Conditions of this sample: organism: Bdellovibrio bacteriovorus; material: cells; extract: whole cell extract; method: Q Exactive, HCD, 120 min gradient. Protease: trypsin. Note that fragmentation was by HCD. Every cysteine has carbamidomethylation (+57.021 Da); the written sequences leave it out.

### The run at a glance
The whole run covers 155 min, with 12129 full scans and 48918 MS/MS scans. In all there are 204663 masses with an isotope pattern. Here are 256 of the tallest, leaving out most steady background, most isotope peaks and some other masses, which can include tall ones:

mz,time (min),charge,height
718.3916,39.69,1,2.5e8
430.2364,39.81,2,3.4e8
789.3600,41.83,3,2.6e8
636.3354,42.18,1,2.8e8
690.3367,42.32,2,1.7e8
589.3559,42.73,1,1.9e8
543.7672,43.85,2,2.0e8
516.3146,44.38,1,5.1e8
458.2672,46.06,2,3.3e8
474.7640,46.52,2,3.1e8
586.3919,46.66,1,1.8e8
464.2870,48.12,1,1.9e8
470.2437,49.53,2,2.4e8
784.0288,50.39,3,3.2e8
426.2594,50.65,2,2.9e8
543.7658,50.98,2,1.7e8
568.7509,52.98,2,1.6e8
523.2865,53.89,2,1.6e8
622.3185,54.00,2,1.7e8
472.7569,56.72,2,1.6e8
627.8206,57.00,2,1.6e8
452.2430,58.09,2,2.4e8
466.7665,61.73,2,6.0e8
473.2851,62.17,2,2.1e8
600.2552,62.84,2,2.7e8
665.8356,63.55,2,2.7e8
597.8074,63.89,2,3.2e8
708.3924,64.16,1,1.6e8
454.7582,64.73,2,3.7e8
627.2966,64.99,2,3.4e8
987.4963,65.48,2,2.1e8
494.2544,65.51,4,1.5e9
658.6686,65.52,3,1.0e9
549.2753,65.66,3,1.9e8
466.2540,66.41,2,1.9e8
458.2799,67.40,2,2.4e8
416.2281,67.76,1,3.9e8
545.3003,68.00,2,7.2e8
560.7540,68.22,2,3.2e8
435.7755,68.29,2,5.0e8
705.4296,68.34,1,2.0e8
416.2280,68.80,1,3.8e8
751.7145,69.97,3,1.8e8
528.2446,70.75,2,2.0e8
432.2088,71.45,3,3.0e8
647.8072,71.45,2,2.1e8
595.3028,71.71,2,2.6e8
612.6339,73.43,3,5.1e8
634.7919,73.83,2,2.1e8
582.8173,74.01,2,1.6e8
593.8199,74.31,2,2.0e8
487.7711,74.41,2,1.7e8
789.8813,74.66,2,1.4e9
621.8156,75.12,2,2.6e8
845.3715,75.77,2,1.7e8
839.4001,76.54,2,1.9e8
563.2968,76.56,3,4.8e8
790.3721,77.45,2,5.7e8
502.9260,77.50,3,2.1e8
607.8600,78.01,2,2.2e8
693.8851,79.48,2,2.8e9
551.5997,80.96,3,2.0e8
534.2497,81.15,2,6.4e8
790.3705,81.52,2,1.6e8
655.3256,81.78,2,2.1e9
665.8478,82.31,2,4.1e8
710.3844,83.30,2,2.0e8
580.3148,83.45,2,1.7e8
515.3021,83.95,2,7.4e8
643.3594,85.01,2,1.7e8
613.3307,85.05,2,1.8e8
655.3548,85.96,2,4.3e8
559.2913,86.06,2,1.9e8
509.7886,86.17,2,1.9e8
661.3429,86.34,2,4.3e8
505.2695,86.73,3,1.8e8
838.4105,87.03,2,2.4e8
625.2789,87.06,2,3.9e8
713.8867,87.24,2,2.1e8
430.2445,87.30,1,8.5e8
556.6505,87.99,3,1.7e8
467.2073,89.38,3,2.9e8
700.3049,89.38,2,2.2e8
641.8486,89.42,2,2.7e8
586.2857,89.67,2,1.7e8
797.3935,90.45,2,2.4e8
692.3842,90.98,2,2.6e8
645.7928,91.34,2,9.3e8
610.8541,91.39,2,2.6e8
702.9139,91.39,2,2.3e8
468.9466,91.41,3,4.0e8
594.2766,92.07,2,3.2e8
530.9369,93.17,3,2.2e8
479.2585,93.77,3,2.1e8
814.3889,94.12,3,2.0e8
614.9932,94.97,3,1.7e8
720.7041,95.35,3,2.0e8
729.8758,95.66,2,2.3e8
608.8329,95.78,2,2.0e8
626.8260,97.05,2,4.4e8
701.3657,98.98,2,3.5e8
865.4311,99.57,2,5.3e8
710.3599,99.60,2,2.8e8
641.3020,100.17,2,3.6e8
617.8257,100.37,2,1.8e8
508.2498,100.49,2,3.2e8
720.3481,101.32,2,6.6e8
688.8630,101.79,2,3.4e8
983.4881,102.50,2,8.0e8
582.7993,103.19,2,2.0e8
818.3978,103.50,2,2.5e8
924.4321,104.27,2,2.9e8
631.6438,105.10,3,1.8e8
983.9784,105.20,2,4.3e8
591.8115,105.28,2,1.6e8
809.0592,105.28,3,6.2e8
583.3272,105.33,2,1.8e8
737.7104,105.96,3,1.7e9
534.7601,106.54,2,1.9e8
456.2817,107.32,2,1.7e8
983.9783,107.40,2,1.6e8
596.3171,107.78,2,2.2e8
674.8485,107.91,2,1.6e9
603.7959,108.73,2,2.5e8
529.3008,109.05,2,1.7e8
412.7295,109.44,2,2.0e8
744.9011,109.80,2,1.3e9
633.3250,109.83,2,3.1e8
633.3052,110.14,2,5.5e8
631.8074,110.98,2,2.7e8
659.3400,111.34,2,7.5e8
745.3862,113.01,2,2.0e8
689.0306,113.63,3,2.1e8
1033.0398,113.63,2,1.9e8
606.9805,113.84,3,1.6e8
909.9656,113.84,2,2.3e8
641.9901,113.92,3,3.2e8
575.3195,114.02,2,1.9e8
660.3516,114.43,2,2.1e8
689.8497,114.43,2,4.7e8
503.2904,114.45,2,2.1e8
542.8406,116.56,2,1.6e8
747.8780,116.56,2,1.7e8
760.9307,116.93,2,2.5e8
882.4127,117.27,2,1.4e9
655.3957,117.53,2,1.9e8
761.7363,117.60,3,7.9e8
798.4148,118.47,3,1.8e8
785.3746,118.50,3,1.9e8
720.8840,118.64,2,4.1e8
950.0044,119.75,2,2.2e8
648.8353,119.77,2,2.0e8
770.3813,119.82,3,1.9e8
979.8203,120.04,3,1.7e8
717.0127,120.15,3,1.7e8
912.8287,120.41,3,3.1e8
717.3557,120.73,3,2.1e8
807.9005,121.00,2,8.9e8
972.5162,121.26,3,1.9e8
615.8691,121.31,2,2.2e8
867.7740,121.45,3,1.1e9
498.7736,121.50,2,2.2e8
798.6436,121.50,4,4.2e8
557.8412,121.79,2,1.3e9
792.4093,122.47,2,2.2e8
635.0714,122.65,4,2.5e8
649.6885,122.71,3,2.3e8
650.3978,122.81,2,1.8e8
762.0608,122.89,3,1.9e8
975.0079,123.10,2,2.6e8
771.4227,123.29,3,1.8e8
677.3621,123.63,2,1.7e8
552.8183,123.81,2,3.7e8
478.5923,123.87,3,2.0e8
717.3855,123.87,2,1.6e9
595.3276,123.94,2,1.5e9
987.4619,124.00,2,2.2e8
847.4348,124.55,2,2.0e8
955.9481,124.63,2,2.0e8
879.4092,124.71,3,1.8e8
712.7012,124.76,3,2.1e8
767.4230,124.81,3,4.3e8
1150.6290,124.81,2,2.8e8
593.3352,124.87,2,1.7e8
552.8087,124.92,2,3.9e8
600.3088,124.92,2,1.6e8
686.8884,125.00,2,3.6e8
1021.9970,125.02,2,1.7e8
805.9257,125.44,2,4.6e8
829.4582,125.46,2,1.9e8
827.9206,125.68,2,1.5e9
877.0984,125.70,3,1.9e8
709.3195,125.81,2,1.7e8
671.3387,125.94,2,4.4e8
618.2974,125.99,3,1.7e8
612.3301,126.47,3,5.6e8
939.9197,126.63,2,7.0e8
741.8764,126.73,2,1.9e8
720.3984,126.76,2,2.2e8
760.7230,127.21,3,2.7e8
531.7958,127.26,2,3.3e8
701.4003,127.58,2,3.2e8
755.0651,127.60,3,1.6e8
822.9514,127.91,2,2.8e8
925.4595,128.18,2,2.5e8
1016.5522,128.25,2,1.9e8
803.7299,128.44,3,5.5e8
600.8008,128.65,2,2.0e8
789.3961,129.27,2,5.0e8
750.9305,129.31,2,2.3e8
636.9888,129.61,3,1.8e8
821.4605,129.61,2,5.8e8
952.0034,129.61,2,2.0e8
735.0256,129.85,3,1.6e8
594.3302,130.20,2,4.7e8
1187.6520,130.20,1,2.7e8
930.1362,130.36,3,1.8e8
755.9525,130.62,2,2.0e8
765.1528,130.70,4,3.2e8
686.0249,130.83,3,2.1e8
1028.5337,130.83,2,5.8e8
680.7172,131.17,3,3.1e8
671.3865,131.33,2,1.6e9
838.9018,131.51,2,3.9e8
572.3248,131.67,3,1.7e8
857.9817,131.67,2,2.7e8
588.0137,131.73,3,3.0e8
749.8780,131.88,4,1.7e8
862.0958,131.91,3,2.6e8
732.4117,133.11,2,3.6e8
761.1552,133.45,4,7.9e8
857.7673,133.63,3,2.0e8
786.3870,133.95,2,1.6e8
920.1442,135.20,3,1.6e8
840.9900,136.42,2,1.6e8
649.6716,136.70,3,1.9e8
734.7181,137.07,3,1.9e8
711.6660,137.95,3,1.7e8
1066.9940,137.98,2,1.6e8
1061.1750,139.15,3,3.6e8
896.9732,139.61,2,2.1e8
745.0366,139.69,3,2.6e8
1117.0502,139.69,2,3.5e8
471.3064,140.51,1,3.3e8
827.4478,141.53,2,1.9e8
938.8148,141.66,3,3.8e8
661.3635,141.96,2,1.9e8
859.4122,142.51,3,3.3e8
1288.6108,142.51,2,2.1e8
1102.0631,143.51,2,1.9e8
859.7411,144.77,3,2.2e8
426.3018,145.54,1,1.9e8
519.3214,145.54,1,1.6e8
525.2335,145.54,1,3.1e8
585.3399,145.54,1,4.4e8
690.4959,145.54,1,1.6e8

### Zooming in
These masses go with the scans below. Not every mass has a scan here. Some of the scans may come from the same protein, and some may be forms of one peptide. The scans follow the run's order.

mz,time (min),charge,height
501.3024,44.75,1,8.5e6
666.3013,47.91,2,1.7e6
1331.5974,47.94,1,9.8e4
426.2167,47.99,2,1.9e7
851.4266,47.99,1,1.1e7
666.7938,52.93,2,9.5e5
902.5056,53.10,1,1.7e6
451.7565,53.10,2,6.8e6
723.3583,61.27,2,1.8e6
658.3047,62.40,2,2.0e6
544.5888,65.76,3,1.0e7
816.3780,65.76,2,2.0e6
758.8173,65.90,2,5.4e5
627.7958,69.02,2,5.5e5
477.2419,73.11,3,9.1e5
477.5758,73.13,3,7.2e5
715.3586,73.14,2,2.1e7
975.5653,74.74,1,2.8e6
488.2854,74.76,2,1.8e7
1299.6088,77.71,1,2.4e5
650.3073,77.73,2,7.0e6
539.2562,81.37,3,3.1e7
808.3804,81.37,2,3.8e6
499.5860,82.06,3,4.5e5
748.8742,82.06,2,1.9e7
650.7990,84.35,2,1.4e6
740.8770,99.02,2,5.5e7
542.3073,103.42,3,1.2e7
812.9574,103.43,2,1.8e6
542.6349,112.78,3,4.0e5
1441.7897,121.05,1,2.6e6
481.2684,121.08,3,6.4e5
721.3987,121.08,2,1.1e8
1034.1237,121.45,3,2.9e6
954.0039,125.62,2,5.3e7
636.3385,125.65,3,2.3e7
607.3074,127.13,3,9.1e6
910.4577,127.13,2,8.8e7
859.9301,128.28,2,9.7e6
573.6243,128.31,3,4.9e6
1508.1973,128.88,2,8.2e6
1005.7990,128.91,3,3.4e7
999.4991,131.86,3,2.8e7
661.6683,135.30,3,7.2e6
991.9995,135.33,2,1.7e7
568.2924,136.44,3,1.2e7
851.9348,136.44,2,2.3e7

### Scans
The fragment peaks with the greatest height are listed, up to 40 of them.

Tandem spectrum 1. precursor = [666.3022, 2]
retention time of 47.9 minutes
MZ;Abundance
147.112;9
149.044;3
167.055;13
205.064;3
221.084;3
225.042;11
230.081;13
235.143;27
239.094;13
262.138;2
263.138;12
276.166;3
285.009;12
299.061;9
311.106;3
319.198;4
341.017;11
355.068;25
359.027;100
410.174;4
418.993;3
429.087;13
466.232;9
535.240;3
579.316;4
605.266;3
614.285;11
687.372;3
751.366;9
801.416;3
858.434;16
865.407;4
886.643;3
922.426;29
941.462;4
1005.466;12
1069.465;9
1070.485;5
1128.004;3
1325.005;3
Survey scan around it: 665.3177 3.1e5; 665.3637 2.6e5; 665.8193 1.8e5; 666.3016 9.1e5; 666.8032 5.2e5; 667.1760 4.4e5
Possible identities:
- VYM[+15.9949]GNGDIM[+15.9949]TAK (confidence 0.90)
- VYM[+15.9949]GNGDIMTSK (confidence 0.05)
From: Uncharacterized protein (Bd2212, Q6ML11)
Peak assignments (best match):
y(1)	147.112
y(3)	319.198
y(4)	466.232
y(5)	579.316
y(7)	751.366
y(8)	865.407
y(9)	922.426
y(10)	1069.465
y(10)^2	535.240
b(2)	263.138
b(3)	410.174
y(9)-CH4SO	858.434
y(10)-CH4SO	1005.466
a(2)	235.143

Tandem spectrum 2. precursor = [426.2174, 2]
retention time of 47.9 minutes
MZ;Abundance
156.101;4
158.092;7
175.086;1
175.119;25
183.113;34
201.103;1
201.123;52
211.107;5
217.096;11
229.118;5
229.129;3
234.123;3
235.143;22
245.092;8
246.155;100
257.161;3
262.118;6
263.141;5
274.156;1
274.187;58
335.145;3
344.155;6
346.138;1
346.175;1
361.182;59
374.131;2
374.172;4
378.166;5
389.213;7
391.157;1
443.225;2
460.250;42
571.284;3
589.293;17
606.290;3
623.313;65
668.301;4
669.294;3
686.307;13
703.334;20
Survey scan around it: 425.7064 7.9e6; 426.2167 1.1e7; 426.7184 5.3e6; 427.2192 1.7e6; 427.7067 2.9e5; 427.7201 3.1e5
Possible identities:
- EVYVDAR (confidence 0.99)
From: Uncharacterized protein (Bd2212, Q6ML11)
Peak assignments:
y(1)	175.119
y(2)	246.155
y(3)	361.182
y(4)	460.250
y(5)	623.313
b(2)	229.118
y(1)-NH3	158.092
y(2)-NH3	229.129
y(3)-NH3	344.155
y(4)-NH3	443.225
y(5)-NH3	606.290
b(2)-H2O	211.107
b(3)-H2O	374.172
a(2)	201.123
int(VY-CO)	235.143
int(VY)	263.141
int(YVD)	378.166
Further peaks fit a co-eluting peptide: FNEADVR (2+, m/z 425.71): b(2) 262.118, y(2) 274.187, y(3) 389.213, b(3) 391.157, y(5) 589.293, y(6) 703.334

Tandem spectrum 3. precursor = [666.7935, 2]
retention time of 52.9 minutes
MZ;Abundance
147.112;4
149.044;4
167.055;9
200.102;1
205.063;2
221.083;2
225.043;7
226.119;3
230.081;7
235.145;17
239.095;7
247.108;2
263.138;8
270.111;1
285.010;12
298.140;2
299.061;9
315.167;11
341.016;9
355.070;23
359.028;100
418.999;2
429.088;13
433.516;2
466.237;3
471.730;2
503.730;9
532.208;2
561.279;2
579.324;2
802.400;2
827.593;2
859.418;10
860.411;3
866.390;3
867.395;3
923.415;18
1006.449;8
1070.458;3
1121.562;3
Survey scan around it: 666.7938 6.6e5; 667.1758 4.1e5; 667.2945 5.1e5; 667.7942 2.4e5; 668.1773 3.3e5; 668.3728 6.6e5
Possible identities:
- VYM[+15.9949]GN[+0.9840]GDIMTSK (confidence 0.95)
From: a variant or close relative of Uncharacterized protein (Bd2212, Q6ML11)
Peak assignments:
y(1)	147.112
y(4)	466.237
y(5)	579.324
y(8)	866.390
y(9)	923.415
y(10)	1070.458
b(2)	263.138
y(10)-CH4SO	1006.449
a(2)	235.145
y(8) iso1	867.395

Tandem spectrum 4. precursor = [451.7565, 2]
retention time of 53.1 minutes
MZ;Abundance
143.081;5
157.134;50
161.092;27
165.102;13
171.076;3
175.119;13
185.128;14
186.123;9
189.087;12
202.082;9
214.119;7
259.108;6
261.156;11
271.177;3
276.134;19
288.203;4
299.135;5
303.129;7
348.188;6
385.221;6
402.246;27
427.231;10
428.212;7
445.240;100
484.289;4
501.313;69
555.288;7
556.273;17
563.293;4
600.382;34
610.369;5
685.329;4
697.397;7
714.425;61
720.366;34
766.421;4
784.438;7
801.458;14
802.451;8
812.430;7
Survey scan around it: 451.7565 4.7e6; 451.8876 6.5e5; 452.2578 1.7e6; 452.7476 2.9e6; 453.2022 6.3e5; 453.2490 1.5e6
Possible identities:
- TSNVVNLR (confidence 0.99)
From: Uncharacterized protein (Bd2212, Q6ML11)
Peak assignments:
y(1)	175.119
y(2)	288.203
y(3)	402.246
y(4)	501.313
y(5)	600.382
y(6)	714.425
y(7)	801.458
b(2)	189.087
b(3)	303.129
y(2)-NH3	271.177
y(3)-NH3	385.221
y(4)-NH3	484.289
y(6)-NH3	697.397
y(7)-NH3	784.438
b(2)-H2O	171.076
a(2)	161.092
int(NV-CO)	186.123
int(SN)	202.082
int(NV)	214.119
int(NVVN)	427.231

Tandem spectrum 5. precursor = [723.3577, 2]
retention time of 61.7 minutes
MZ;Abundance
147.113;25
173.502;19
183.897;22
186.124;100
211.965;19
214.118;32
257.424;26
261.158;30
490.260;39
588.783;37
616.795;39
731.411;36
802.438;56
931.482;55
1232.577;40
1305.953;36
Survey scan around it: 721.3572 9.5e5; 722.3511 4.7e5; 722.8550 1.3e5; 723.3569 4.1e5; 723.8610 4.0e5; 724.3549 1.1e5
Possible identities:
- NVGPM[+15.9949]EAGALTQNK (confidence 0.99)
From: Uncharacterized protein (Bd2212, Q6ML11)
Peak assignments:
y(1)	147.113
y(2)	261.158
y(4)	490.260
y(7)	731.411
y(8)	802.438
y(9)	931.482
y(12)	1232.577
y(12)^2	616.795
b(2)	214.118
a(2)	186.124

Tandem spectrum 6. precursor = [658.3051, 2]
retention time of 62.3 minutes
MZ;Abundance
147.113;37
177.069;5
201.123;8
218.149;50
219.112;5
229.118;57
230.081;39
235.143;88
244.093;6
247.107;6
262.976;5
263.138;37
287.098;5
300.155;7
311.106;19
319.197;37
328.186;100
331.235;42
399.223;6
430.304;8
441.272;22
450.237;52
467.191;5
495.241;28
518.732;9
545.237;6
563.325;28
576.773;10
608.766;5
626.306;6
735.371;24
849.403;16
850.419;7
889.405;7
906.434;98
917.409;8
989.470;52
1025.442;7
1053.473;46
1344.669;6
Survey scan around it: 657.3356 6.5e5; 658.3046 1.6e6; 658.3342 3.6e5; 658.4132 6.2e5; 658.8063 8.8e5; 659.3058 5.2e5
Compared with scan 1, this peptide measures about 15.99 Da lighter. Recurring here: that scan's b(2), y(1) and y(3). Shifted by that mass: that scan's y(4) to 450.237, y(5) to 563.325, y(7) to 735.371, y(8) to 849.403, y(9) to 906.434.
Possible identities:
- VYM[+15.9949]GNGDIMTAK (confidence 0.99)
From: Uncharacterized protein (Bd2212, Q6ML11)
Peak assignments:
y(1)	147.113
y(2)	218.149
y(3)	319.197
y(4)	450.237
y(5)	563.325
y(7)	735.371
y(8)	849.403
y(9)	906.434
y(10)	1053.473
y(11)^2	608.766
b(2)	263.138
b(4)	467.191
y(2)-NH3	201.123
y(9)-NH3	889.405
y(10)-CH4SO	989.470
y(10)-NH3^2	518.732
y(11)-CH4SO^2	576.773
a(2)	235.143
prec-CH4SO^2	626.306
int(DI)	229.118
int(NGD)	287.098
int(YM[+15.9949])	311.106

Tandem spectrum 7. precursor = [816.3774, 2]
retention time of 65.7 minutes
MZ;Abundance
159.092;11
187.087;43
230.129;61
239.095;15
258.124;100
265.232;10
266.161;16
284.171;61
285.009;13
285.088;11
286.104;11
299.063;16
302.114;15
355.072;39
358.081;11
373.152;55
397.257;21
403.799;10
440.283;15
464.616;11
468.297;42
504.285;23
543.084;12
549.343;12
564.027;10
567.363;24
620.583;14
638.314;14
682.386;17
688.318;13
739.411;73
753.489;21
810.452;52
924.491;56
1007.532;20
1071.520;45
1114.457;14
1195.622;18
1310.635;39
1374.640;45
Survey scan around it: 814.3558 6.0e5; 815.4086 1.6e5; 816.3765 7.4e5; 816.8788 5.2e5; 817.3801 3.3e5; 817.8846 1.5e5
Possible identities:
- AWDSTM[+15.9949]NAGDVALHK (confidence 0.99)
From: Uncharacterized protein (Bd2212, Q6ML11)
Peak assignments:
y(2)	284.171
y(3)	397.257
y(4)	468.297
y(5)	567.363
y(6)	682.386
y(7)	739.411
y(8)	810.452
y(9)	924.491
y(10)	1071.520
y(13)	1374.640
b(2)	258.124
b(3)	373.152
y(2)-H2O	266.161
y(10)-CH4SO	1007.532
y(13)-CH4SO	1310.635
a(2)	230.129
int(WD)	302.114
imm W	159.092

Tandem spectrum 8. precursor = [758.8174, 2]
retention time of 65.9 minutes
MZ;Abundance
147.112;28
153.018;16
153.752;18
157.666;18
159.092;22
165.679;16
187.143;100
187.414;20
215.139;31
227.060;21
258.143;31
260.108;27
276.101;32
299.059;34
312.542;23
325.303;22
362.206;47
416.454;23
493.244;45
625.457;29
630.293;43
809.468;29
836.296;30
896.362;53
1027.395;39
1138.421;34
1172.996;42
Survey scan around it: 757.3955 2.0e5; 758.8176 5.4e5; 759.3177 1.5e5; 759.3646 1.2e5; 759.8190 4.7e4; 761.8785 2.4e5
Possible identities:
- TLM[+15.9949]QMCQDMSQK (confidence 0.99)
From: Uncharacterized protein (Bd2212, Q6ML11)
Peak assignments:
y(1)	147.112
y(3)	362.206
y(4)	493.244
y(7)	896.362
y(8)	1027.395
b(2)	215.139
y(2)-NH3	258.143
b(9)-NH3	1138.421
a(2)	187.143
int(QM)	260.108
int(M[+15.9949]Q)	276.101

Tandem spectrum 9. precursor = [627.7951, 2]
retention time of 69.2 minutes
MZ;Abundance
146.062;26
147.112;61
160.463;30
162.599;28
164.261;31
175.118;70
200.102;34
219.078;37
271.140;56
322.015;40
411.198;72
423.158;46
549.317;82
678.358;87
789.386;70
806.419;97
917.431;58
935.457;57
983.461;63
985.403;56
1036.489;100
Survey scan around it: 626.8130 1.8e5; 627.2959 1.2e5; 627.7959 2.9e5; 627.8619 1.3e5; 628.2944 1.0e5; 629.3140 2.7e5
Possible identities:
- MSTEQENFIR (confidence 0.99)
From: Uncharacterized protein (Bd2212, Q6ML11)
Peak assignments:
y(1)	175.118
y(4)	549.317
y(5)	678.358
y(6)	806.419
y(7)	935.457
y(8)	1036.489
b(2)	219.078
y(6)-NH3	789.386
y(7)-H2O	917.431

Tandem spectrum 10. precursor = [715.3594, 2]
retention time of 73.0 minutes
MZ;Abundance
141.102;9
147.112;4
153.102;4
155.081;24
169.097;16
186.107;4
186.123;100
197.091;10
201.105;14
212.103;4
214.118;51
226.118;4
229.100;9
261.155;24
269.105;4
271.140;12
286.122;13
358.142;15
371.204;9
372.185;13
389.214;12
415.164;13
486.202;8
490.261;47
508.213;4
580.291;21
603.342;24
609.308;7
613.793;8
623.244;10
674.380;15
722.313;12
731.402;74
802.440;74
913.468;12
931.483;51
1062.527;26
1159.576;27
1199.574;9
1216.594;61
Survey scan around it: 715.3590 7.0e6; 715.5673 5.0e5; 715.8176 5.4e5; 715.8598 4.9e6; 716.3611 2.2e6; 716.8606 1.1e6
Against scan 5, the neutral mass is about 16.00 Da lighter. Shared peaks include that scan's b(2), y(1), y(2), y(4), y(7), y(8) and y(9). Moved by the same mass: scan 5's y(12) to 1216.594.
Possible identities:
- NVGPMEAGALTQNK (confidence 0.99)
From: Uncharacterized protein (Bd2212, Q6ML11)
Peak assignments:
y(1)	147.112
y(2)	261.155
y(3)	389.214
y(4)	490.261
y(5)	603.342
y(6)	674.380
y(7)	731.402
y(8)	802.440
y(9)	931.483
y(10)	1062.527
y(11)	1159.576
y(11)^2	580.291
y(12)	1216.594
b(2)	214.118
b(3)	271.140
y(3)-H2O	371.204
y(3)-NH3	372.185
y(9)-H2O	913.468
y(12)-NH3	1199.574
b(2)-NH3	197.091
a(2)	186.123
int(GP)	155.081
int(PM-CO)	201.105
int(PM)	229.100
int(GPM)	286.122
int(PME)	358.142
int(GPME)	415.164
int(PMEAG)	486.202

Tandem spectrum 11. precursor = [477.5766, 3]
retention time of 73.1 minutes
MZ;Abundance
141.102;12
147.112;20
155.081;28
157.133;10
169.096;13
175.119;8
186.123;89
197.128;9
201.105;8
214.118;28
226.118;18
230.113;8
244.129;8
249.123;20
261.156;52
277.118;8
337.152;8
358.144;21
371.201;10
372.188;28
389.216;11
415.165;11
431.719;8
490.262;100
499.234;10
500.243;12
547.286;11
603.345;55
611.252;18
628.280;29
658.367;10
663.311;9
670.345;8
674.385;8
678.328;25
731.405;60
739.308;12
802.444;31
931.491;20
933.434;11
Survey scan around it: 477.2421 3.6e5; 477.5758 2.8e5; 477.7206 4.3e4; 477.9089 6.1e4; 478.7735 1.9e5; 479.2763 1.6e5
Possible identities:
- NVGPMEAGALTQNK picked at isotope +1 (confidence 0.99)
From: Uncharacterized protein (Bd2212, Q6ML11)
Peak assignments:
y(1)	147.112
y(2)	261.156
y(3)	389.216
y(4)	490.262
y(5)	603.345
y(6)	674.385
y(7)	731.405
y(8)	802.444
y(9)	931.491
b(2)	214.118
b(5)	499.234
b(6)	628.280
y(2)-NH3	244.129
y(3)-NH3	372.188
b(6)-NH3	611.252
b(8)-NH3	739.308
a(2)	186.123
int(GP)	155.081
int(TQ)	230.113
int(PME)	358.144
int(GPME)	415.165

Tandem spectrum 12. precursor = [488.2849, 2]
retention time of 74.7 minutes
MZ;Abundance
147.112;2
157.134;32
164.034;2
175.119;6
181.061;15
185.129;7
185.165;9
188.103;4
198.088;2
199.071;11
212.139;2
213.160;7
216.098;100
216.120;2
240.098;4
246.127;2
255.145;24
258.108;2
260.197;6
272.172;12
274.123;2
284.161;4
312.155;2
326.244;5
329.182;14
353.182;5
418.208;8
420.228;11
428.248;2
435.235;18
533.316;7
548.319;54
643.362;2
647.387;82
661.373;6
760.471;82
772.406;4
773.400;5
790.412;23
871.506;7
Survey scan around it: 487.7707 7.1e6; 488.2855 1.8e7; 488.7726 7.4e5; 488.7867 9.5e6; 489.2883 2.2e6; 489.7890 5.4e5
Possible identities:
- SQIVIYPR (confidence 0.99)
From: Uncharacterized protein (Bd2212, Q6ML11)
Peak assignments:
y(1)	175.119
y(2)	272.172
y(3)	435.235
y(4)	548.319
y(5)	647.387
y(6)	760.471
b(2)	216.098
b(3)	329.182
b(4)	428.248
y(2)-NH3	255.145
y(3)-NH3	418.208
y(7)-NH3	871.506
b(2)-H2O	198.088
b(2)-NH3	199.071
b(3)-NH3	312.155
a(2)	188.103
int(IV-CO)	185.165
int(IV)	213.160
int(IVI)	326.244

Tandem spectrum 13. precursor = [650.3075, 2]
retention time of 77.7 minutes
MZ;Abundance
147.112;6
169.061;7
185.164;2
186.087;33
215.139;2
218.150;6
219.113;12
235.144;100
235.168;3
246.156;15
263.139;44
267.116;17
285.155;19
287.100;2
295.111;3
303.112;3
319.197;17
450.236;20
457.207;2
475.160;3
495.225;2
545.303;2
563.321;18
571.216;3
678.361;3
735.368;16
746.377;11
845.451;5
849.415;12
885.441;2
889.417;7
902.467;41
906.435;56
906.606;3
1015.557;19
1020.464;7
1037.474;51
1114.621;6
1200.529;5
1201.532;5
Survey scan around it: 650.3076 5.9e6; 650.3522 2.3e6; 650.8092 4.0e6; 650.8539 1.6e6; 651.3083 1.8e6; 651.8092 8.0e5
Compared with scan 6, the neutral mass is about 16.00 Da lighter. Shared peaks include scan 6's y(1), y(2), y(3), y(4), y(5), y(7), y(8) and y(9). Moved by the same mass: scan 6's y(10) to 1037.474.
Possible identities:
- VYMGNGDIMTAK (confidence 0.99)
From: Uncharacterized protein (Bd2212, Q6ML11)
Peak assignments:
y(1)	147.112
y(2)	218.150
y(3)	319.197
y(4)	450.236
y(5)	563.321
y(7)	735.368
y(8)	849.415
y(9)	906.435
y(10)	1037.474
y(11)	1200.529
b(2)	263.139
a(2)	235.144
int(YM-CO)	267.116
int(NGD)	287.100
int(YM)	295.111
int(MGN)	303.112
y(11) iso1	1201.532
Further peaks fit a co-eluting peptide: GQVIGVNSAIDAR (2+, m/z 650.35): b(2) 186.087, y(2) 246.156, b(3) 285.155, y(5) 545.303, y(7) 746.377, y(8) 845.451, y(9) 902.467, y(10) 1015.557, y(11) 1114.621

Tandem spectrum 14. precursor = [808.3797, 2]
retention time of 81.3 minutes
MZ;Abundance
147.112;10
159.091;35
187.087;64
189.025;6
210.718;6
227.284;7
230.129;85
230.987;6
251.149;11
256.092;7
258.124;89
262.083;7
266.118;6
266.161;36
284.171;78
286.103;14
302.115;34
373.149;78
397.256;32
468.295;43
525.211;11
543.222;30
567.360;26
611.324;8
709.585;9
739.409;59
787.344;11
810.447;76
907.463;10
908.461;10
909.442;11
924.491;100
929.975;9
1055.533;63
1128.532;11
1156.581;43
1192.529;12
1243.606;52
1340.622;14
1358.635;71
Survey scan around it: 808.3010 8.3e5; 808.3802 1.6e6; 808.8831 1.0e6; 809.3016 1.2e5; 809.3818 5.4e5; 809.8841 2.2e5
Compared with scan 7, the neutral mass is about 16.00 Da lighter. The peaks in common include that scan's b(3), y(2), y(3), y(4), y(5), y(7), y(8) and y(9). Shifted by that mass: that scan's y(10) to 1055.533, y(13) to 1358.635.
Possible identities:
- AWDSTMNAGDVALHK (confidence 0.99)
From: Uncharacterized protein (Bd2212, Q6ML11)
Peak assignments:
y(1)	147.112
y(2)	284.171
y(3)	397.256
y(4)	468.295
y(5)	567.360
y(7)	739.409
y(8)	810.447
y(9)	924.491
y(10)	1055.533
y(11)	1156.581
y(12)	1243.606
y(13)	1358.635
b(2)	258.124
b(3)	373.149
y(2)-H2O	266.161
y(9)-NH3	907.463
y(13)-H2O	1340.622
b(5)-H2O	543.222
a(2)	230.129
int(LH)	251.149
int(WD)	302.115
imm W	159.091
y(9)-NH3 iso1	908.461

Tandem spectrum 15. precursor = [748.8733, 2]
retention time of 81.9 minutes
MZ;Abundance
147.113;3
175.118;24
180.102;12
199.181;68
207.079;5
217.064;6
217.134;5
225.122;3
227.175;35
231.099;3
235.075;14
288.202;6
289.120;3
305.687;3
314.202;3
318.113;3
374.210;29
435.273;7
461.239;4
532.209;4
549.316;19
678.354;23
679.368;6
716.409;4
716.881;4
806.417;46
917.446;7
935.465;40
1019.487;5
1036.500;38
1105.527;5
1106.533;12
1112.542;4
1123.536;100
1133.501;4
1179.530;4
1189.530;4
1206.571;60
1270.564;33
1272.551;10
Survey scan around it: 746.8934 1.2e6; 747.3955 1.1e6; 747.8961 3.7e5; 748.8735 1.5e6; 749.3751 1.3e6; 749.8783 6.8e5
Relative to scan 9, the neutral mass is about 242.16 Da heavier. Recurring here: that scan's y(1), y(4), y(5), y(6), y(7) and y(8). Moved by the same mass: that scan's b(2) to 461.239 (b(4) here).
Possible identities:
- LIM[+15.9949]STEQENFIR (confidence 0.99)
From: Uncharacterized protein (Bd2212, Q6ML11)
Peak assignments:
y(1)	175.118
y(2)	288.202
y(3)	435.273
y(4)	549.316
y(5)	678.354
y(6)	806.417
y(7)	935.465
y(8)	1036.500
y(9)	1123.536
y(10)	1270.564
b(2)	227.175
b(3)	374.210
b(4)	461.239
y(7)-H2O	917.446
y(8)-NH3	1019.487
y(9)-H2O	1105.527
y(9)-NH3	1106.533
y(10)-CH4SO	1206.571
a(2)	199.181
int(M[+15.9949]S-CO)	207.079
int(M[+15.9949]S-H2O)	217.064
int(TE)	231.099
int(M[+15.9949]S)	235.075

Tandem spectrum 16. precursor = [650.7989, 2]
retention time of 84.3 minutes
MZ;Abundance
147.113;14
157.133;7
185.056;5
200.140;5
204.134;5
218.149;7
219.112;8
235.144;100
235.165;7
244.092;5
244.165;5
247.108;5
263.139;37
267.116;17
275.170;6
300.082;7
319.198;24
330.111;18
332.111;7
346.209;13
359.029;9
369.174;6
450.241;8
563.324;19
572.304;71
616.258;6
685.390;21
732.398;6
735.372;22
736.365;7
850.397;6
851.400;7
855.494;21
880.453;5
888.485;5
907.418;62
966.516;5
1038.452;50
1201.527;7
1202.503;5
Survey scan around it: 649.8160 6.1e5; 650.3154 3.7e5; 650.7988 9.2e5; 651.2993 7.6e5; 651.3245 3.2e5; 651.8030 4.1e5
Compared with scan 13, this peptide measures about 0.98 Da heavier. Shared peaks include that scan's b(2), y(1), y(2), y(3), y(4), y(5) and y(7). Shifted by that mass: that scan's y(8) to 850.397, y(9) to 907.418, y(10) to 1038.452, y(11) to 1201.527.
Possible identities:
- VYMGN[+0.9840]GDIMTAK (confidence 0.99)
From: Uncharacterized protein (Bd2212, Q6ML11)
Peak assignments:
y(1)	147.113
y(2)	218.149
y(3)	319.198
y(4)	450.241
y(5)	563.324
y(7)	735.372
y(8)	850.397
y(9)	907.418
y(10)	1038.452
y(11)	1201.527
b(2)	263.139
y(2)-H2O	200.140
a(2)	235.144
y(8) iso1	851.400

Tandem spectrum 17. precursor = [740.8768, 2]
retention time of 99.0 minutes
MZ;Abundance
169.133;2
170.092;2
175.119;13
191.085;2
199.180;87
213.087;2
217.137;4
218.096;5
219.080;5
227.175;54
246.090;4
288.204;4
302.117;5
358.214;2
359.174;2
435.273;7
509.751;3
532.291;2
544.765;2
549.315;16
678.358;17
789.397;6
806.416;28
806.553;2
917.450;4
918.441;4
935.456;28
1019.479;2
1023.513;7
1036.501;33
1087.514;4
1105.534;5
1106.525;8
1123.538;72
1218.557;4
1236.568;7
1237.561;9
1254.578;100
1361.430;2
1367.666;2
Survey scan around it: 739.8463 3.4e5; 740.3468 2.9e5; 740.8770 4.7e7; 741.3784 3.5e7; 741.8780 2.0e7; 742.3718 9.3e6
Relative to scan 15, this peptide measures about 15.99 Da lighter. Shared peaks include scan 15's y(2), y(3), y(4), y(5), y(6), y(7), y(8) and y(9). Moved by the same mass: scan 15's b(3) to 358.214, y(10) to 1254.578.
Possible identities:
- LIMSTEQENFIR (confidence 0.99)
From: Uncharacterized protein (Bd2212, Q6ML11)
Peak assignments:
y(1)	175.119
y(2)	288.204
y(3)	435.273
y(4)	549.315
y(5)	678.358
y(6)	806.416
y(7)	935.456
y(8)	1036.501
y(9)	1123.538
y(10)	1254.578
y(11)	1367.666
b(2)	227.175
b(3)	358.214
y(4)-NH3	532.291
y(6)-NH3	789.397
y(7)-H2O	917.450
y(7)-NH3	918.441
y(8)-NH3	1019.479
y(8)-H2O^2	509.751
y(9)-H2O	1105.534
y(10)-H2O	1236.568
y(10)-NH3	1237.561
a(2)	199.180
int(MS-CO)	191.085
int(MS)	219.080

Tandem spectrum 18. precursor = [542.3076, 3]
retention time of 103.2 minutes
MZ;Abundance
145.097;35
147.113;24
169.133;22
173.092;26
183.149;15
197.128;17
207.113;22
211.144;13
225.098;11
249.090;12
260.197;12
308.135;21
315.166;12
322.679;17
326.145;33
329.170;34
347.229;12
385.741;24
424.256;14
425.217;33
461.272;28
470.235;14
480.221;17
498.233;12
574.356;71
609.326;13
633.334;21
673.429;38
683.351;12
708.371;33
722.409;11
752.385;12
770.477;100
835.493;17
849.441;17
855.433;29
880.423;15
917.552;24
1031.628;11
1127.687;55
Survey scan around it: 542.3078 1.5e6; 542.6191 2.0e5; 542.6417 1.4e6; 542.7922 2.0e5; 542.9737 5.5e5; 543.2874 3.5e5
Possible identities:
- ATTSHPLFPVLNSLK (confidence 0.99)
From: Uncharacterized protein (Bd2212, Q6ML11)
Peak assignments:
y(1)	147.113
y(2)	260.197
y(3)	347.229
y(4)	461.272
y(5)	574.356
y(6)	673.429
y(7)	770.477
y(7)^2	385.741
y(8)	917.552
y(10)	1127.687
b(2)	173.092
b(5)	498.233
b(7)	708.371
b(8)	855.433
b(13)^2	683.351
b(5)-H2O	480.221
a(2)	145.097
a(5)	470.235
int(PV-CO)	169.133
int(PL-CO)	183.149
int(PV)	197.128
int(PL)	211.144
int(SH)	225.098
int(TSH-H2O)	308.135
int(LNS)	315.166
int(TSH)	326.145
int(PVLN)	424.256

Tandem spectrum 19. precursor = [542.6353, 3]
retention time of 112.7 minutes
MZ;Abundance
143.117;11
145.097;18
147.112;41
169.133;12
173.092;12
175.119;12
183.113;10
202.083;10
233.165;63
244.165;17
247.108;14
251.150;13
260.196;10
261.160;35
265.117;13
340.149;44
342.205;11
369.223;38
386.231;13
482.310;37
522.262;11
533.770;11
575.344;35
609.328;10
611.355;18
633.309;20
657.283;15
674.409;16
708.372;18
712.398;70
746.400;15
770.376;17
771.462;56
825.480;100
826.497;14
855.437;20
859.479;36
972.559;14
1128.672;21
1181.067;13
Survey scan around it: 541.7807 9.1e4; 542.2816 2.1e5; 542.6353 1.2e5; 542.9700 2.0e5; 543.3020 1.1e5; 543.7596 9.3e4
Relative to scan 18, the neutral mass is about 0.98 Da heavier. Shared peaks include that scan's b(2), b(7), b(8), y(1) and y(2). Shifted by that mass, divided by the ion's charge: that scan's y(5) to 575.344, y(6) to 674.409, y(7) to 771.462, y(7)^2 to 386.231, y(10) to 1128.672.
Possible identities:
- ATTSHPLFPVLN[+0.9840]SLK (confidence 0.95)
From: Uncharacterized protein (Bd2212, Q6ML11)
Peak assignments:
y(1)	147.112
y(2)	260.196
y(5)	575.344
y(6)	674.409
y(7)	771.462
y(7)^2	386.231
y(10)	1128.672
b(2)	173.092
b(7)	708.372
b(8)	855.437
a(2)	145.097

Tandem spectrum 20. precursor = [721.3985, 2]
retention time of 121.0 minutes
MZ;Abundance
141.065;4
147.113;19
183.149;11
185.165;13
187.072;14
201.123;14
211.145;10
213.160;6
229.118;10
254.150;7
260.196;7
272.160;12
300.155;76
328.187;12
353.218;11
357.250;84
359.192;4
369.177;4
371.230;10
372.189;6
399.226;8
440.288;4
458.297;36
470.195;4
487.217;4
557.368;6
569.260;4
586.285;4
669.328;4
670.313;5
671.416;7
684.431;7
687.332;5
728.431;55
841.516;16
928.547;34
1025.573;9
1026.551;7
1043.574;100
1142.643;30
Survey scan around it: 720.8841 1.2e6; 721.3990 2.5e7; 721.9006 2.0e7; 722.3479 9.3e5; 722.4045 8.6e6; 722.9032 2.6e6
Possible identities:
- ADLVDSLGNVTPIK (confidence 0.99)
From: Uncharacterized protein (Bd2212, Q6ML11)
Peak assignments:
y(1)	147.113
y(2)	260.196
y(3)	357.250
y(4)	458.297
y(5)	557.368
y(7)	728.431
y(8)	841.516
y(9)	928.547
y(10)	1043.574
y(11)	1142.643
b(2)	187.072
b(3)	300.155
b(4)	399.226
y(4)-H2O	440.288
y(10)-H2O	1025.573
y(10)-NH3	1026.551
a(3)	272.160
a(4)	371.230
int(PI-CO)	183.149
int(LV-CO)	185.165
int(SL)	201.123
int(PI)	211.145
int(LV)	213.160
int(DL)	229.118
int(DLV)	328.187
int(SLGN)	372.189

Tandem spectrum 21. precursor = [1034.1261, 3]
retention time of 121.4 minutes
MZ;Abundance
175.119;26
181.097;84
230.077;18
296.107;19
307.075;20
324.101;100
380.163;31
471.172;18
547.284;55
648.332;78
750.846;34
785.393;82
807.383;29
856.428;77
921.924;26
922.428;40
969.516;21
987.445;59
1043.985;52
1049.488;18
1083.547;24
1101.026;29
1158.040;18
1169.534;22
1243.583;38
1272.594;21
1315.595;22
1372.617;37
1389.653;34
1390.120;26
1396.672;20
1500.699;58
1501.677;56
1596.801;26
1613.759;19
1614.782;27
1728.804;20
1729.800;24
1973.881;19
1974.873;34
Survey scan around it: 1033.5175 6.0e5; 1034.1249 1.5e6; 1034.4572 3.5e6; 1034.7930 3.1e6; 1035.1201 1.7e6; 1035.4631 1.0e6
Possible identities:
- YCFSNDNLLMNDLGAECNLAHTGSVER (confidence 0.99)
From: Uncharacterized protein (Bd2212, Q6ML11)
Peak assignments:
y(1)	175.119
y(5)	547.284
y(6)	648.332
y(7)	785.393
y(8)	856.428
y(9)	969.516
y(10)	1083.547
y(11)	1243.583
y(12)	1372.617
y(14)	1500.699
y(14)^2	750.846
y(15)	1613.759
y(15)^2	807.383
y(16)	1728.804
y(17)^2	921.924
y(18)	1973.881
y(18)^2	987.445
y(19)^2	1043.985
y(24)^2	1315.595
b(2)	324.101
b(3)	471.172
b(25)-H2O^2	1390.120
a(2)	296.107
int(ND)	230.077
y(17)^2 iso1	922.428
y(16) iso1	1729.800
y(18) iso1	1974.873

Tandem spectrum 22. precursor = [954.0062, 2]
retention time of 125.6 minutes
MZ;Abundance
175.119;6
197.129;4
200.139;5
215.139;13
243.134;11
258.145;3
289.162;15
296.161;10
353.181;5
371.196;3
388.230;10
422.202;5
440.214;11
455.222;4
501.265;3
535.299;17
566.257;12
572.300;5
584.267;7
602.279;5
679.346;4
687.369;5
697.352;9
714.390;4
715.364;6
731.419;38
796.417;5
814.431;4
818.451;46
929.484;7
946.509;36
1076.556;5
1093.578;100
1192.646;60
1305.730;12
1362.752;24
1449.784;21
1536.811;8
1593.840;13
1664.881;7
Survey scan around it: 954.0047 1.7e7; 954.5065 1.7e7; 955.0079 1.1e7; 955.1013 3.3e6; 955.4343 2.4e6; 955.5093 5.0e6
Possible identities:
- ELAGSSGLVFQSPVFVNR (confidence 0.99)
From: Uncharacterized protein (Bd2212, Q6ML11)
Peak assignments:
y(1)	175.119
y(2)	289.162
y(3)	388.230
y(4)	535.299
y(6)	731.419
y(7)	818.451
y(8)	946.509
y(9)	1093.578
y(10)	1192.646
y(11)	1305.730
y(12)	1362.752
y(13)	1449.784
y(14)	1536.811
y(15)	1593.840
y(16)	1664.881
b(2)	243.134
b(4)	371.196
b(7)	602.279
b(8)	715.364
b(9)	814.431
y(6)-NH3	714.390
y(8)-NH3	929.484
y(9)-NH3	1076.556
b(3)-H2O	296.161
b(4)-H2O	353.181
b(5)-H2O	440.214
b(7)-H2O	584.267
b(8)-H2O	697.352
b(9)-H2O	796.417
a(2)	215.139
a(8)	687.369
int(PV)	197.129
int(SGL)	258.145

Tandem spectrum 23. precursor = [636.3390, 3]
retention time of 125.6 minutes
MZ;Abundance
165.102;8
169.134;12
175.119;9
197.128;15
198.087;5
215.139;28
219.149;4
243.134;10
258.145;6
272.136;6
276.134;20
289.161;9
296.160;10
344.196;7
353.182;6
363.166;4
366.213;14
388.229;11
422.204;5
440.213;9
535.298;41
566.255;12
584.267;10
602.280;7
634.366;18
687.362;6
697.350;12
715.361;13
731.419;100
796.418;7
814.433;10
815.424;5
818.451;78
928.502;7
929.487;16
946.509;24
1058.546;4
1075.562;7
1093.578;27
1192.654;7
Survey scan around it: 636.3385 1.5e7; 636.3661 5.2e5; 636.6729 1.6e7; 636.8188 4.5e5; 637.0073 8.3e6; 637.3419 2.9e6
The same neutral mass as scan 22, in a different charge state and at about the same time. Recurring here: scan 22's y(2), y(3), y(4), y(6), y(7), y(8), y(9) and y(10).
Possible identities:
- ELAGSSGLVFQSPVFVNR (confidence 0.99)
From: Uncharacterized protein (Bd2212, Q6ML11)
Peak assignments:
y(1)	175.119
y(2)	289.161
y(3)	388.229
y(4)	535.298
y(5)	634.366
y(6)	731.419
y(6)^2	366.213
y(7)	818.451
y(8)	946.509
y(9)	1093.578
y(10)	1192.654
b(2)	243.134
b(7)	602.280
b(8)	715.361
b(9)	814.433
y(2)-NH3	272.136
y(8)-H2O	928.502
y(8)-NH3	929.487
y(9)-H2O	1075.562
b(3)-H2O	296.160
b(4)-H2O	353.182
b(5)-H2O	440.213
b(7)-H2O	584.267
b(8)-H2O	697.350
b(9)-H2O	796.418
a(2)	215.139
a(8)	687.362
int(PV-CO)	169.134
int(PV)	197.128
int(SGL)	258.145
int(FQ)	276.134
int(PVF)	344.196
int(FQS)	363.166

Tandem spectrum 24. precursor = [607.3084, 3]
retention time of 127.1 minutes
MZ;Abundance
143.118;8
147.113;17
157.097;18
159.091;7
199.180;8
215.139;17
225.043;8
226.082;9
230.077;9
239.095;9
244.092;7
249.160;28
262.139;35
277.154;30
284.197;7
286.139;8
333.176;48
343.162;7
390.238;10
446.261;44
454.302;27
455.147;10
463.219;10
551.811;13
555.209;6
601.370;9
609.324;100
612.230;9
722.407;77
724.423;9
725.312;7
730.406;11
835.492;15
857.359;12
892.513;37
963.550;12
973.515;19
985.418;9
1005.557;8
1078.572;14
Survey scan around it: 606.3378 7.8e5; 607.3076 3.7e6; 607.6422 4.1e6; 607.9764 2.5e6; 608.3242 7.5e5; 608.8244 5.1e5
Possible identities:
- GVENDGGLDAGLIYLADK (confidence 0.99)
From: Uncharacterized protein (Bd2212, Q6ML11)
Peak assignments:
y(1)	147.113
y(2)	262.139
y(3)	333.176
y(4)	446.261
y(5)	609.324
y(6)	722.407
y(7)	835.492
y(8)	892.513
y(9)	963.550
y(10)	1078.572
b(2)	157.097
b(3)	286.139
b(9)	857.359
b(11)	985.418
b(6)-NH3	555.209
b(7)-NH3	612.230
b(8)-NH3	725.312
int(EN-H2O)	226.082
int(ND)	230.077
int(EN)	244.092
int(IY-CO)	249.160
int(IY)	277.154
int(GLI)	284.197
int(VEN)	343.162
int(LIY)	390.238
int(YLAD)	463.219

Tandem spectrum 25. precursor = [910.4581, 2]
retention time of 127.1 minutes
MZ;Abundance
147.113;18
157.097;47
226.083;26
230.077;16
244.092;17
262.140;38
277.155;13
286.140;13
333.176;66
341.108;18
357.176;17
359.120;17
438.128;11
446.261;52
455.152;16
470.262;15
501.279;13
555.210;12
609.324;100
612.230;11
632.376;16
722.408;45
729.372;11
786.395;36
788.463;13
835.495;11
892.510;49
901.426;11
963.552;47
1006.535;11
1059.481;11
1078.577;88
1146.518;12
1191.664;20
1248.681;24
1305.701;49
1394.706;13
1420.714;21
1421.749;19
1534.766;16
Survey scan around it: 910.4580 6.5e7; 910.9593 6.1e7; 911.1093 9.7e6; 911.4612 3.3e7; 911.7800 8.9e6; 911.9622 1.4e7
The same neutral mass as scan 24, in a different charge state and at about the same time. The peaks in common include that scan's y(3), y(4), y(5), y(6), y(7), y(8), y(9) and y(10).
Possible identities:
- GVENDGGLDAGLIYLADK (confidence 0.99)
From: Uncharacterized protein (Bd2212, Q6ML11)
Peak assignments:
y(1)	147.113
y(2)	262.140
y(3)	333.176
y(4)	446.261
y(5)	609.324
y(6)	722.408
y(7)	835.495
y(8)	892.510
y(9)	963.552
y(10)	1078.577
y(11)	1191.664
y(12)	1248.681
y(13)	1305.701
y(15)	1534.766
b(2)	157.097
b(3)	286.140
b(6)-NH3	555.210
b(7)-NH3	612.230
int(EN-H2O)	226.083
int(ND)	230.077
int(EN)	244.092
int(IY)	277.155
int(END-H2O)	341.108
int(GLDA)	357.176
int(END)	359.120

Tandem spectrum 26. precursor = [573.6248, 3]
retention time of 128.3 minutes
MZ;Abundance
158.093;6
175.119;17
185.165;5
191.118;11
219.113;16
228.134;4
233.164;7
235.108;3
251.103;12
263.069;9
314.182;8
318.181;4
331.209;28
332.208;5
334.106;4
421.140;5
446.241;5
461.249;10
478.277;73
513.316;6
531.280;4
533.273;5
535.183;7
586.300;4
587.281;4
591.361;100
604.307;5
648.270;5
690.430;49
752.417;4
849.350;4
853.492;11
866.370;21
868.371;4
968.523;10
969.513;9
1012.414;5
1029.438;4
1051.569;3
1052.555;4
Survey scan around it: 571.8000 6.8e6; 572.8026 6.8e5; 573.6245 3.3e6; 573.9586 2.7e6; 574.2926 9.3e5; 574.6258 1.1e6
Possible identities:
- FALNSAM[+15.9949]DYVIFGVR (confidence 0.99)
From: Uncharacterized protein (Bd2212, Q6ML11)
Peak assignments:
y(1)	175.119
y(3)	331.209
y(4)	478.277
y(5)	591.361
y(6)	690.430
y(7)	853.492
y(8)	968.523
b(2)	219.113
b(4)	446.241
b(5)	533.273
b(6)	604.307
b(8)	866.370
b(9)	1029.438
y(1)-NH3	158.093
y(4)-NH3	461.249
b(6)-H2O	586.300
b(6)-NH3	587.281
b(8)-NH3	849.350
b(9)-NH3	1012.414
a(2)	191.118
int(LN)	228.134
int(M[+15.9949]D)	263.069
int(IFG)	318.181
int(AM[+15.9949]D)	334.106
int(SAM[+15.9949]D)	421.140

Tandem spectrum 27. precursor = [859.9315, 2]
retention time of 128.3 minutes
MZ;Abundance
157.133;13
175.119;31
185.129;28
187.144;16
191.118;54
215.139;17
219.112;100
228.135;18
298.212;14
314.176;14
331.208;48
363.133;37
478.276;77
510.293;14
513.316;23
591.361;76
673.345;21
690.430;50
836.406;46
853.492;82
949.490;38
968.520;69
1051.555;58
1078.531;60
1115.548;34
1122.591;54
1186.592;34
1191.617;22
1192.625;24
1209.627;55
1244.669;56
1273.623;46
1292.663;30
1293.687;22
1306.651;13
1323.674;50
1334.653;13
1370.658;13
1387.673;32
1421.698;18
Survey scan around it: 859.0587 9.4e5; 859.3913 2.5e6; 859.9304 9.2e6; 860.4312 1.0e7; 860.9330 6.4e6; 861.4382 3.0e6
The same neutral mass as scan 26, at another charge and at about the same time. Recurring here: scan 26's b(2), y(1), y(3), y(4), y(5), y(6), y(7) and y(8).
Possible identities:
- FALNSAM[+15.9949]DYVIFGVR (confidence 0.99)
From: Uncharacterized protein (Bd2212, Q6ML11)
Peak assignments:
y(1)	175.119
y(3)	331.208
y(4)	478.276
y(5)	591.361
y(6)	690.430
y(7)	853.492
y(8)	968.520
y(9)	1115.548
y(10)	1186.592
y(11)	1273.623
y(12)	1387.673
b(2)	219.112
y(9)-CH4SO	1051.555
y(10)-CH4SO	1122.591
y(11)-CH4SO	1209.627
y(12)-CH4SO	1323.674
a(2)	191.118
int(AL-CO)	157.133
int(AL)	185.129
int(LN)	228.135

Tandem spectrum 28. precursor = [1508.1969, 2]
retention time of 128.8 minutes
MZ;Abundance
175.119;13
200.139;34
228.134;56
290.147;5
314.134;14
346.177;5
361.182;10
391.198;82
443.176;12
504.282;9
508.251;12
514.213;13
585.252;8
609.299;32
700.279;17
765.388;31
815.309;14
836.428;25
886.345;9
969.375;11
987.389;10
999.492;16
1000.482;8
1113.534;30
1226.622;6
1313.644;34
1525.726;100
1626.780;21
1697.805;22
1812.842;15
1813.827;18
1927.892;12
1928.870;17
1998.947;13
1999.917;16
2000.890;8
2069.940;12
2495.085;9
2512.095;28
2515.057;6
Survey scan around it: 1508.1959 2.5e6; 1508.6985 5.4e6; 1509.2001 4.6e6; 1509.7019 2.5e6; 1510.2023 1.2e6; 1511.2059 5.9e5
Possible identities:
- NIYLPTDEAADDATPDSINYAGVTFADR (confidence 0.99)
From: Uncharacterized protein (Bd2212, Q6ML11)
Peak assignments:
y(1)	175.119
y(2)	290.147
y(3)	361.182
y(4)	508.251
y(5)	609.299
y(7)	765.388
y(8)	836.428
y(9)	999.492
y(10)	1113.534
y(11)	1226.622
y(12)	1313.644
y(14)	1525.726
y(15)	1626.780
y(16)	1697.805
y(17)	1812.842
y(20)	2069.940
y(24)	2512.095
b(2)	228.134
b(3)	391.198
b(4)	504.282
y(24)-NH3	2495.085
a(2)	200.139
int(PTD)	314.134
int(PTDE)	443.176
int(PTDEA)	514.213
int(PTDEAA)	585.252

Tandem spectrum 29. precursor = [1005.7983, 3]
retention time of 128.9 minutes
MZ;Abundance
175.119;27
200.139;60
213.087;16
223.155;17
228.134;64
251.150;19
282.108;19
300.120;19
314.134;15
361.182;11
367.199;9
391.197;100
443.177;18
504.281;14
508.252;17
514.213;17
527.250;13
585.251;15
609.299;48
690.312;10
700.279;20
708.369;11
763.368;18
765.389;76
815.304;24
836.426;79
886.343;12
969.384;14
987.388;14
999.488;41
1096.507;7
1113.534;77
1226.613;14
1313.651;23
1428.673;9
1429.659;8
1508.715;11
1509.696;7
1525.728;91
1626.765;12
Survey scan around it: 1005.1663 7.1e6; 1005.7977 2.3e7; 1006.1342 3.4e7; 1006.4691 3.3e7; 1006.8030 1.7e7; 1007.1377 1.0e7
Same neutral mass as scan 28, in a different charge state and at about the same time. Recurring here: scan 28's y(7), y(8), y(9), y(10), y(11), y(12), y(14) and y(15).
Possible identities:
- NIYLPTDEAADDATPDSINYAGVTFADR (confidence 0.99)
From: Uncharacterized protein (Bd2212, Q6ML11)
Peak assignments:
y(1)	175.119
y(3)	361.182
y(4)	508.252
y(5)	609.299
y(6)	708.369
y(7)	765.389
y(8)	836.426
y(9)	999.488
y(10)	1113.534
y(11)	1226.613
y(12)	1313.651
y(13)	1428.673
y(14)	1525.728
y(14)^2	763.368
y(15)	1626.765
b(2)	228.134
b(3)	391.197
b(4)	504.281
y(10)-NH3	1096.507
y(14)-NH3	1508.715
a(2)	200.139
int(PD)	213.087
int(PDS-H2O)	282.108
int(PDS)	300.120
int(PTD)	314.134
int(PTDE)	443.177
int(PTDEA)	514.213
int(PDSIN)	527.250
int(PTDEAA)	585.251
int(PDSINY)	690.312

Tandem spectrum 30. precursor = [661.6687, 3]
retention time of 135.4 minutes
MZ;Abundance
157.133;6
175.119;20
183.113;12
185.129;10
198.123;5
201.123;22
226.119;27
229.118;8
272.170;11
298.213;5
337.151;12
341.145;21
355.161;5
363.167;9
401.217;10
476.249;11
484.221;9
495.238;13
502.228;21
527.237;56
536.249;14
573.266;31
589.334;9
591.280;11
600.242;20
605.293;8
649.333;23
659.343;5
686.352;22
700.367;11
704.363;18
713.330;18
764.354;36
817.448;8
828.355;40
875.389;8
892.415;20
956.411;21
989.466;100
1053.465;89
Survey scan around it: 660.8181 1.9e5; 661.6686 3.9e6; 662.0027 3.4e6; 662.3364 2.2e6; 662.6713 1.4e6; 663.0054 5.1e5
Possible identities:
- EVGSFALLIPQDLYM[+15.9949]DR (confidence 0.99)
From: Uncharacterized protein (Bd2212, Q6ML11)
Peak assignments:
y(1)	175.119
y(4)	600.242
y(5)	713.330
y(6)	828.355
y(7)	956.411
y(8)	1053.465
y(8)^2	527.237
b(2)	229.118
b(6)	591.280
b(7)	704.363
b(8)	817.448
y(4)-CH4SO	536.249
y(5)-CH4SO	649.333
y(6)-CH4SO	764.354
y(7)-CH4SO	892.415
y(8)-CH4SO	989.466
y(8)-CH4SO^2	495.238
b(4)-H2O	355.161
b(5)-H2O	502.228
b(6)-H2O	573.266
b(7)-H2O	686.352
a(2)	201.123
int(AL-CO)	157.133
int(AL)	185.129
int(PQ-CO)	198.123
int(PQ)	226.119
int(ALL)	298.213
int(PQD)	341.145
int(GSFA)	363.167

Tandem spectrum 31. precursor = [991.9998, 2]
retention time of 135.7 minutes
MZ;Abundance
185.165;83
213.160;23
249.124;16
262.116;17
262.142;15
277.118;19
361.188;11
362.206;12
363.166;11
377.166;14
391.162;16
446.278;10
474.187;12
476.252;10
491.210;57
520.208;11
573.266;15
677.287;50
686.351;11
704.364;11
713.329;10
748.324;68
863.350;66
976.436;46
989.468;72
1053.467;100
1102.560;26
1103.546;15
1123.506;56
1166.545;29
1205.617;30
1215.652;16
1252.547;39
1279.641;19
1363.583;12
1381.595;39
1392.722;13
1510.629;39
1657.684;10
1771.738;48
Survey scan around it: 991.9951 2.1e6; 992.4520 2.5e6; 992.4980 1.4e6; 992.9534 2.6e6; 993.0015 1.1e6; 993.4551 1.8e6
Same neutral mass as scan 30, in a different charge state and at about the same time. The peaks in common include that scan's b(7), y(5) and y(8).
Possible identities:
- EVGSFALLIPQDLYM[+15.9949]DR (confidence 0.90)
From: Uncharacterized protein (Bd2212, Q6ML11)
Peak assignments:
y(5)	713.329
y(8)	1053.467
y(9)	1166.545
y(10)	1279.641
y(11)	1392.722
b(7)	704.364
y(8)-CH4SO	989.468
y(9)-CH4SO	1102.560
b(6)-H2O	573.266
b(7)-H2O	686.351
Further peaks fit a co-eluting peptide: VIGGFEEEFLDAWNDDK (2+, m/z 992.45): b(2) 213.160, y(2) 262.142, y(3) 377.166, y(4) 491.210, y(5) 677.287, y(6) 748.324, y(7) 863.350, y(8) 976.436, y(9) 1123.506, y(10) 1252.547, y(11) 1381.595, y(12) 1510.629, y(15) 1771.738

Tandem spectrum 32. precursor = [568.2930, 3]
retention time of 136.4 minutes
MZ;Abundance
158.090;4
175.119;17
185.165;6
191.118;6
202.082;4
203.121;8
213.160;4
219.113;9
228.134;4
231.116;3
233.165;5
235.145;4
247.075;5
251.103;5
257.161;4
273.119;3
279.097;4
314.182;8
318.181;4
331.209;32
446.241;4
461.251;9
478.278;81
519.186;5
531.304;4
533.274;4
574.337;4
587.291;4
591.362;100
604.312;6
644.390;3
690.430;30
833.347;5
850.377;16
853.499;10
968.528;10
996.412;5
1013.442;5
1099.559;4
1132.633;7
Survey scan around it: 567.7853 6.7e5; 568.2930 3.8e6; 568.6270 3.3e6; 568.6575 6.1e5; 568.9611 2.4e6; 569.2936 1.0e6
Against scan 27, this peptide measures about 15.99 Da lighter. The peaks in common include that scan's b(2), y(1), y(3), y(4), y(5), y(6), y(7) and y(8). Shifted by that mass: that scan's y(9) to 1099.559.
Possible identities:
- FALNSAMDYVIFGVR (confidence 0.99)
From: Uncharacterized protein (Bd2212, Q6ML11)
Peak assignments:
y(1)	175.119
y(3)	331.209
y(4)	478.278
y(5)	591.362
y(6)	690.430
y(7)	853.499
y(8)	968.528
y(9)	1099.559
b(2)	219.113
b(4)	446.241
b(5)	533.274
b(6)	604.312
b(8)	850.377
b(9)	1013.442
y(1)-NH3	158.090
y(2)-NH3	257.161
y(4)-NH3	461.251
y(5)-NH3	574.337
b(8)-NH3	833.347
b(9)-NH3	996.412
a(2)	191.118
int(VI-CO)	185.165
int(NS)	202.082
int(VI)	213.160
int(LN)	228.134
int(MD)	247.075
int(DY-CO)	251.103
int(NSA)	273.119
int(DY)	279.097
int(IFG)	318.181

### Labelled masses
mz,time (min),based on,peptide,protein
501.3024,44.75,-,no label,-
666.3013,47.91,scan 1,VYM[+15.9949]GNGDIM[+15.9949]TAK,Uncharacterized protein (Q6ML11)
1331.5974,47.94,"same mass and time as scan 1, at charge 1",VYM[+15.9949]GNGDIM[+15.9949]TAK,Uncharacterized protein (Q6ML11)
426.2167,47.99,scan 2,EVYVDAR,Uncharacterized protein (Q6ML11)
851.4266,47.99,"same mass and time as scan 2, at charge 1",EVYVDAR,Uncharacterized protein (Q6ML11)
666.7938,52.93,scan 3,VYM[+15.9949]GN[+0.9840]GDIMTSK,a variant or close relative of Uncharacterized protein (Q6ML11)
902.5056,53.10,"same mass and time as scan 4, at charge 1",TSNVVNLR,Uncharacterized protein (Q6ML11)
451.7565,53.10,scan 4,TSNVVNLR,Uncharacterized protein (Q6ML11)
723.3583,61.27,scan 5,NVGPM[+15.9949]EAGALTQNK,Uncharacterized protein (Q6ML11)
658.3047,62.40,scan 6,VYM[+15.9949]GNGDIMTAK,Uncharacterized protein (Q6ML11)
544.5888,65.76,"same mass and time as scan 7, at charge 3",AWDSTM[+15.9949]NAGDVALHK,Uncharacterized protein (Q6ML11)
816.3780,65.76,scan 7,AWDSTM[+15.9949]NAGDVALHK,Uncharacterized protein (Q6ML11)
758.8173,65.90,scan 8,TLM[+15.9949]QMCQDMSQK,Uncharacterized protein (Q6ML11)
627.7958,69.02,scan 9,MSTEQENFIR,Uncharacterized protein (Q6ML11)
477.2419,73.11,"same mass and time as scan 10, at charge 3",NVGPMEAGALTQNK,Uncharacterized protein (Q6ML11)
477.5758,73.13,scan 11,NVGPMEAGALTQNK picked at isotope +1,Uncharacterized protein (Q6ML11)
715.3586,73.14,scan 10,NVGPMEAGALTQNK,Uncharacterized protein (Q6ML11)
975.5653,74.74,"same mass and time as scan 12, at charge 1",SQIVIYPR,Uncharacterized protein (Q6ML11)
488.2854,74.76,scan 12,SQIVIYPR,Uncharacterized protein (Q6ML11)
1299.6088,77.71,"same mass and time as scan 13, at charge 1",VYMGNGDIMTAK,Uncharacterized protein (Q6ML11)
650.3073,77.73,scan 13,VYMGNGDIMTAK,Uncharacterized protein (Q6ML11)
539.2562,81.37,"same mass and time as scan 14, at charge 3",AWDSTMNAGDVALHK,Uncharacterized protein (Q6ML11)
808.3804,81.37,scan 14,AWDSTMNAGDVALHK,Uncharacterized protein (Q6ML11)
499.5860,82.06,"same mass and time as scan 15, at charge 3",LIM[+15.9949]STEQENFIR,Uncharacterized protein (Q6ML11)
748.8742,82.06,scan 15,LIM[+15.9949]STEQENFIR,Uncharacterized protein (Q6ML11)
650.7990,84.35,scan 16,VYMGN[+0.9840]GDIMTAK,Uncharacterized protein (Q6ML11)
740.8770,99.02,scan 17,LIMSTEQENFIR,Uncharacterized protein (Q6ML11)
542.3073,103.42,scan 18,ATTSHPLFPVLNSLK,Uncharacterized protein (Q6ML11)
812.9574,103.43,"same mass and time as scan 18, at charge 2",ATTSHPLFPVLNSLK,Uncharacterized protein (Q6ML11)
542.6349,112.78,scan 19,ATTSHPLFPVLN[+0.9840]SLK,Uncharacterized protein (Q6ML11)
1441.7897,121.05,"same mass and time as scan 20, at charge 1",ADLVDSLGNVTPIK,Uncharacterized protein (Q6ML11)
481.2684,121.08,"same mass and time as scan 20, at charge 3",ADLVDSLGNVTPIK,Uncharacterized protein (Q6ML11)
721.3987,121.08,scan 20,ADLVDSLGNVTPIK,Uncharacterized protein (Q6ML11)
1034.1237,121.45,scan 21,YCFSNDNLLMNDLGAECNLAHTGSVER,Uncharacterized protein (Q6ML11)
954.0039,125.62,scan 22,ELAGSSGLVFQSPVFVNR,Uncharacterized protein (Q6ML11)
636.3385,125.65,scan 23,ELAGSSGLVFQSPVFVNR,Uncharacterized protein (Q6ML11)
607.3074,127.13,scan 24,GVENDGGLDAGLIYLADK,Uncharacterized protein (Q6ML11)
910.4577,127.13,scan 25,GVENDGGLDAGLIYLADK,Uncharacterized protein (Q6ML11)
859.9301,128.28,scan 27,FALNSAM[+15.9949]DYVIFGVR,Uncharacterized protein (Q6ML11)
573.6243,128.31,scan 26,FALNSAM[+15.9949]DYVIFGVR,Uncharacterized protein (Q6ML11)
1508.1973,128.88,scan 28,NIYLPTDEAADDATPDSINYAGVTFADR,Uncharacterized protein (Q6ML11)
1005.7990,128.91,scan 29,NIYLPTDEAADDATPDSINYAGVTFADR,Uncharacterized protein (Q6ML11)
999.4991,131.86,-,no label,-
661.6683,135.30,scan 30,EVGSFALLIPQDLYM[+15.9949]DR,Uncharacterized protein (Q6ML11)
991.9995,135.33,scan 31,EVGSFALLIPQDLYM[+15.9949]DR,Uncharacterized protein (Q6ML11)
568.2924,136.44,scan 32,FALNSAMDYVIFGVR,Uncharacterized protein (Q6ML11)
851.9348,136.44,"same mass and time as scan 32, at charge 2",FALNSAMDYVIFGVR,Uncharacterized protein (Q6ML11)

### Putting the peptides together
- Scans 1, 2, 3, 4, 5, 6, 7, 8, 9, 10, 11, 12, 13, 14, 15, 16, 17, 18, 19, 20, 21, 22, 23, 24, 25, 26, 27, 28, 29, 30, 31 and 32: 18 peptides of Uncharacterized protein (Bd2212, Q6ML11) or of its close relatives.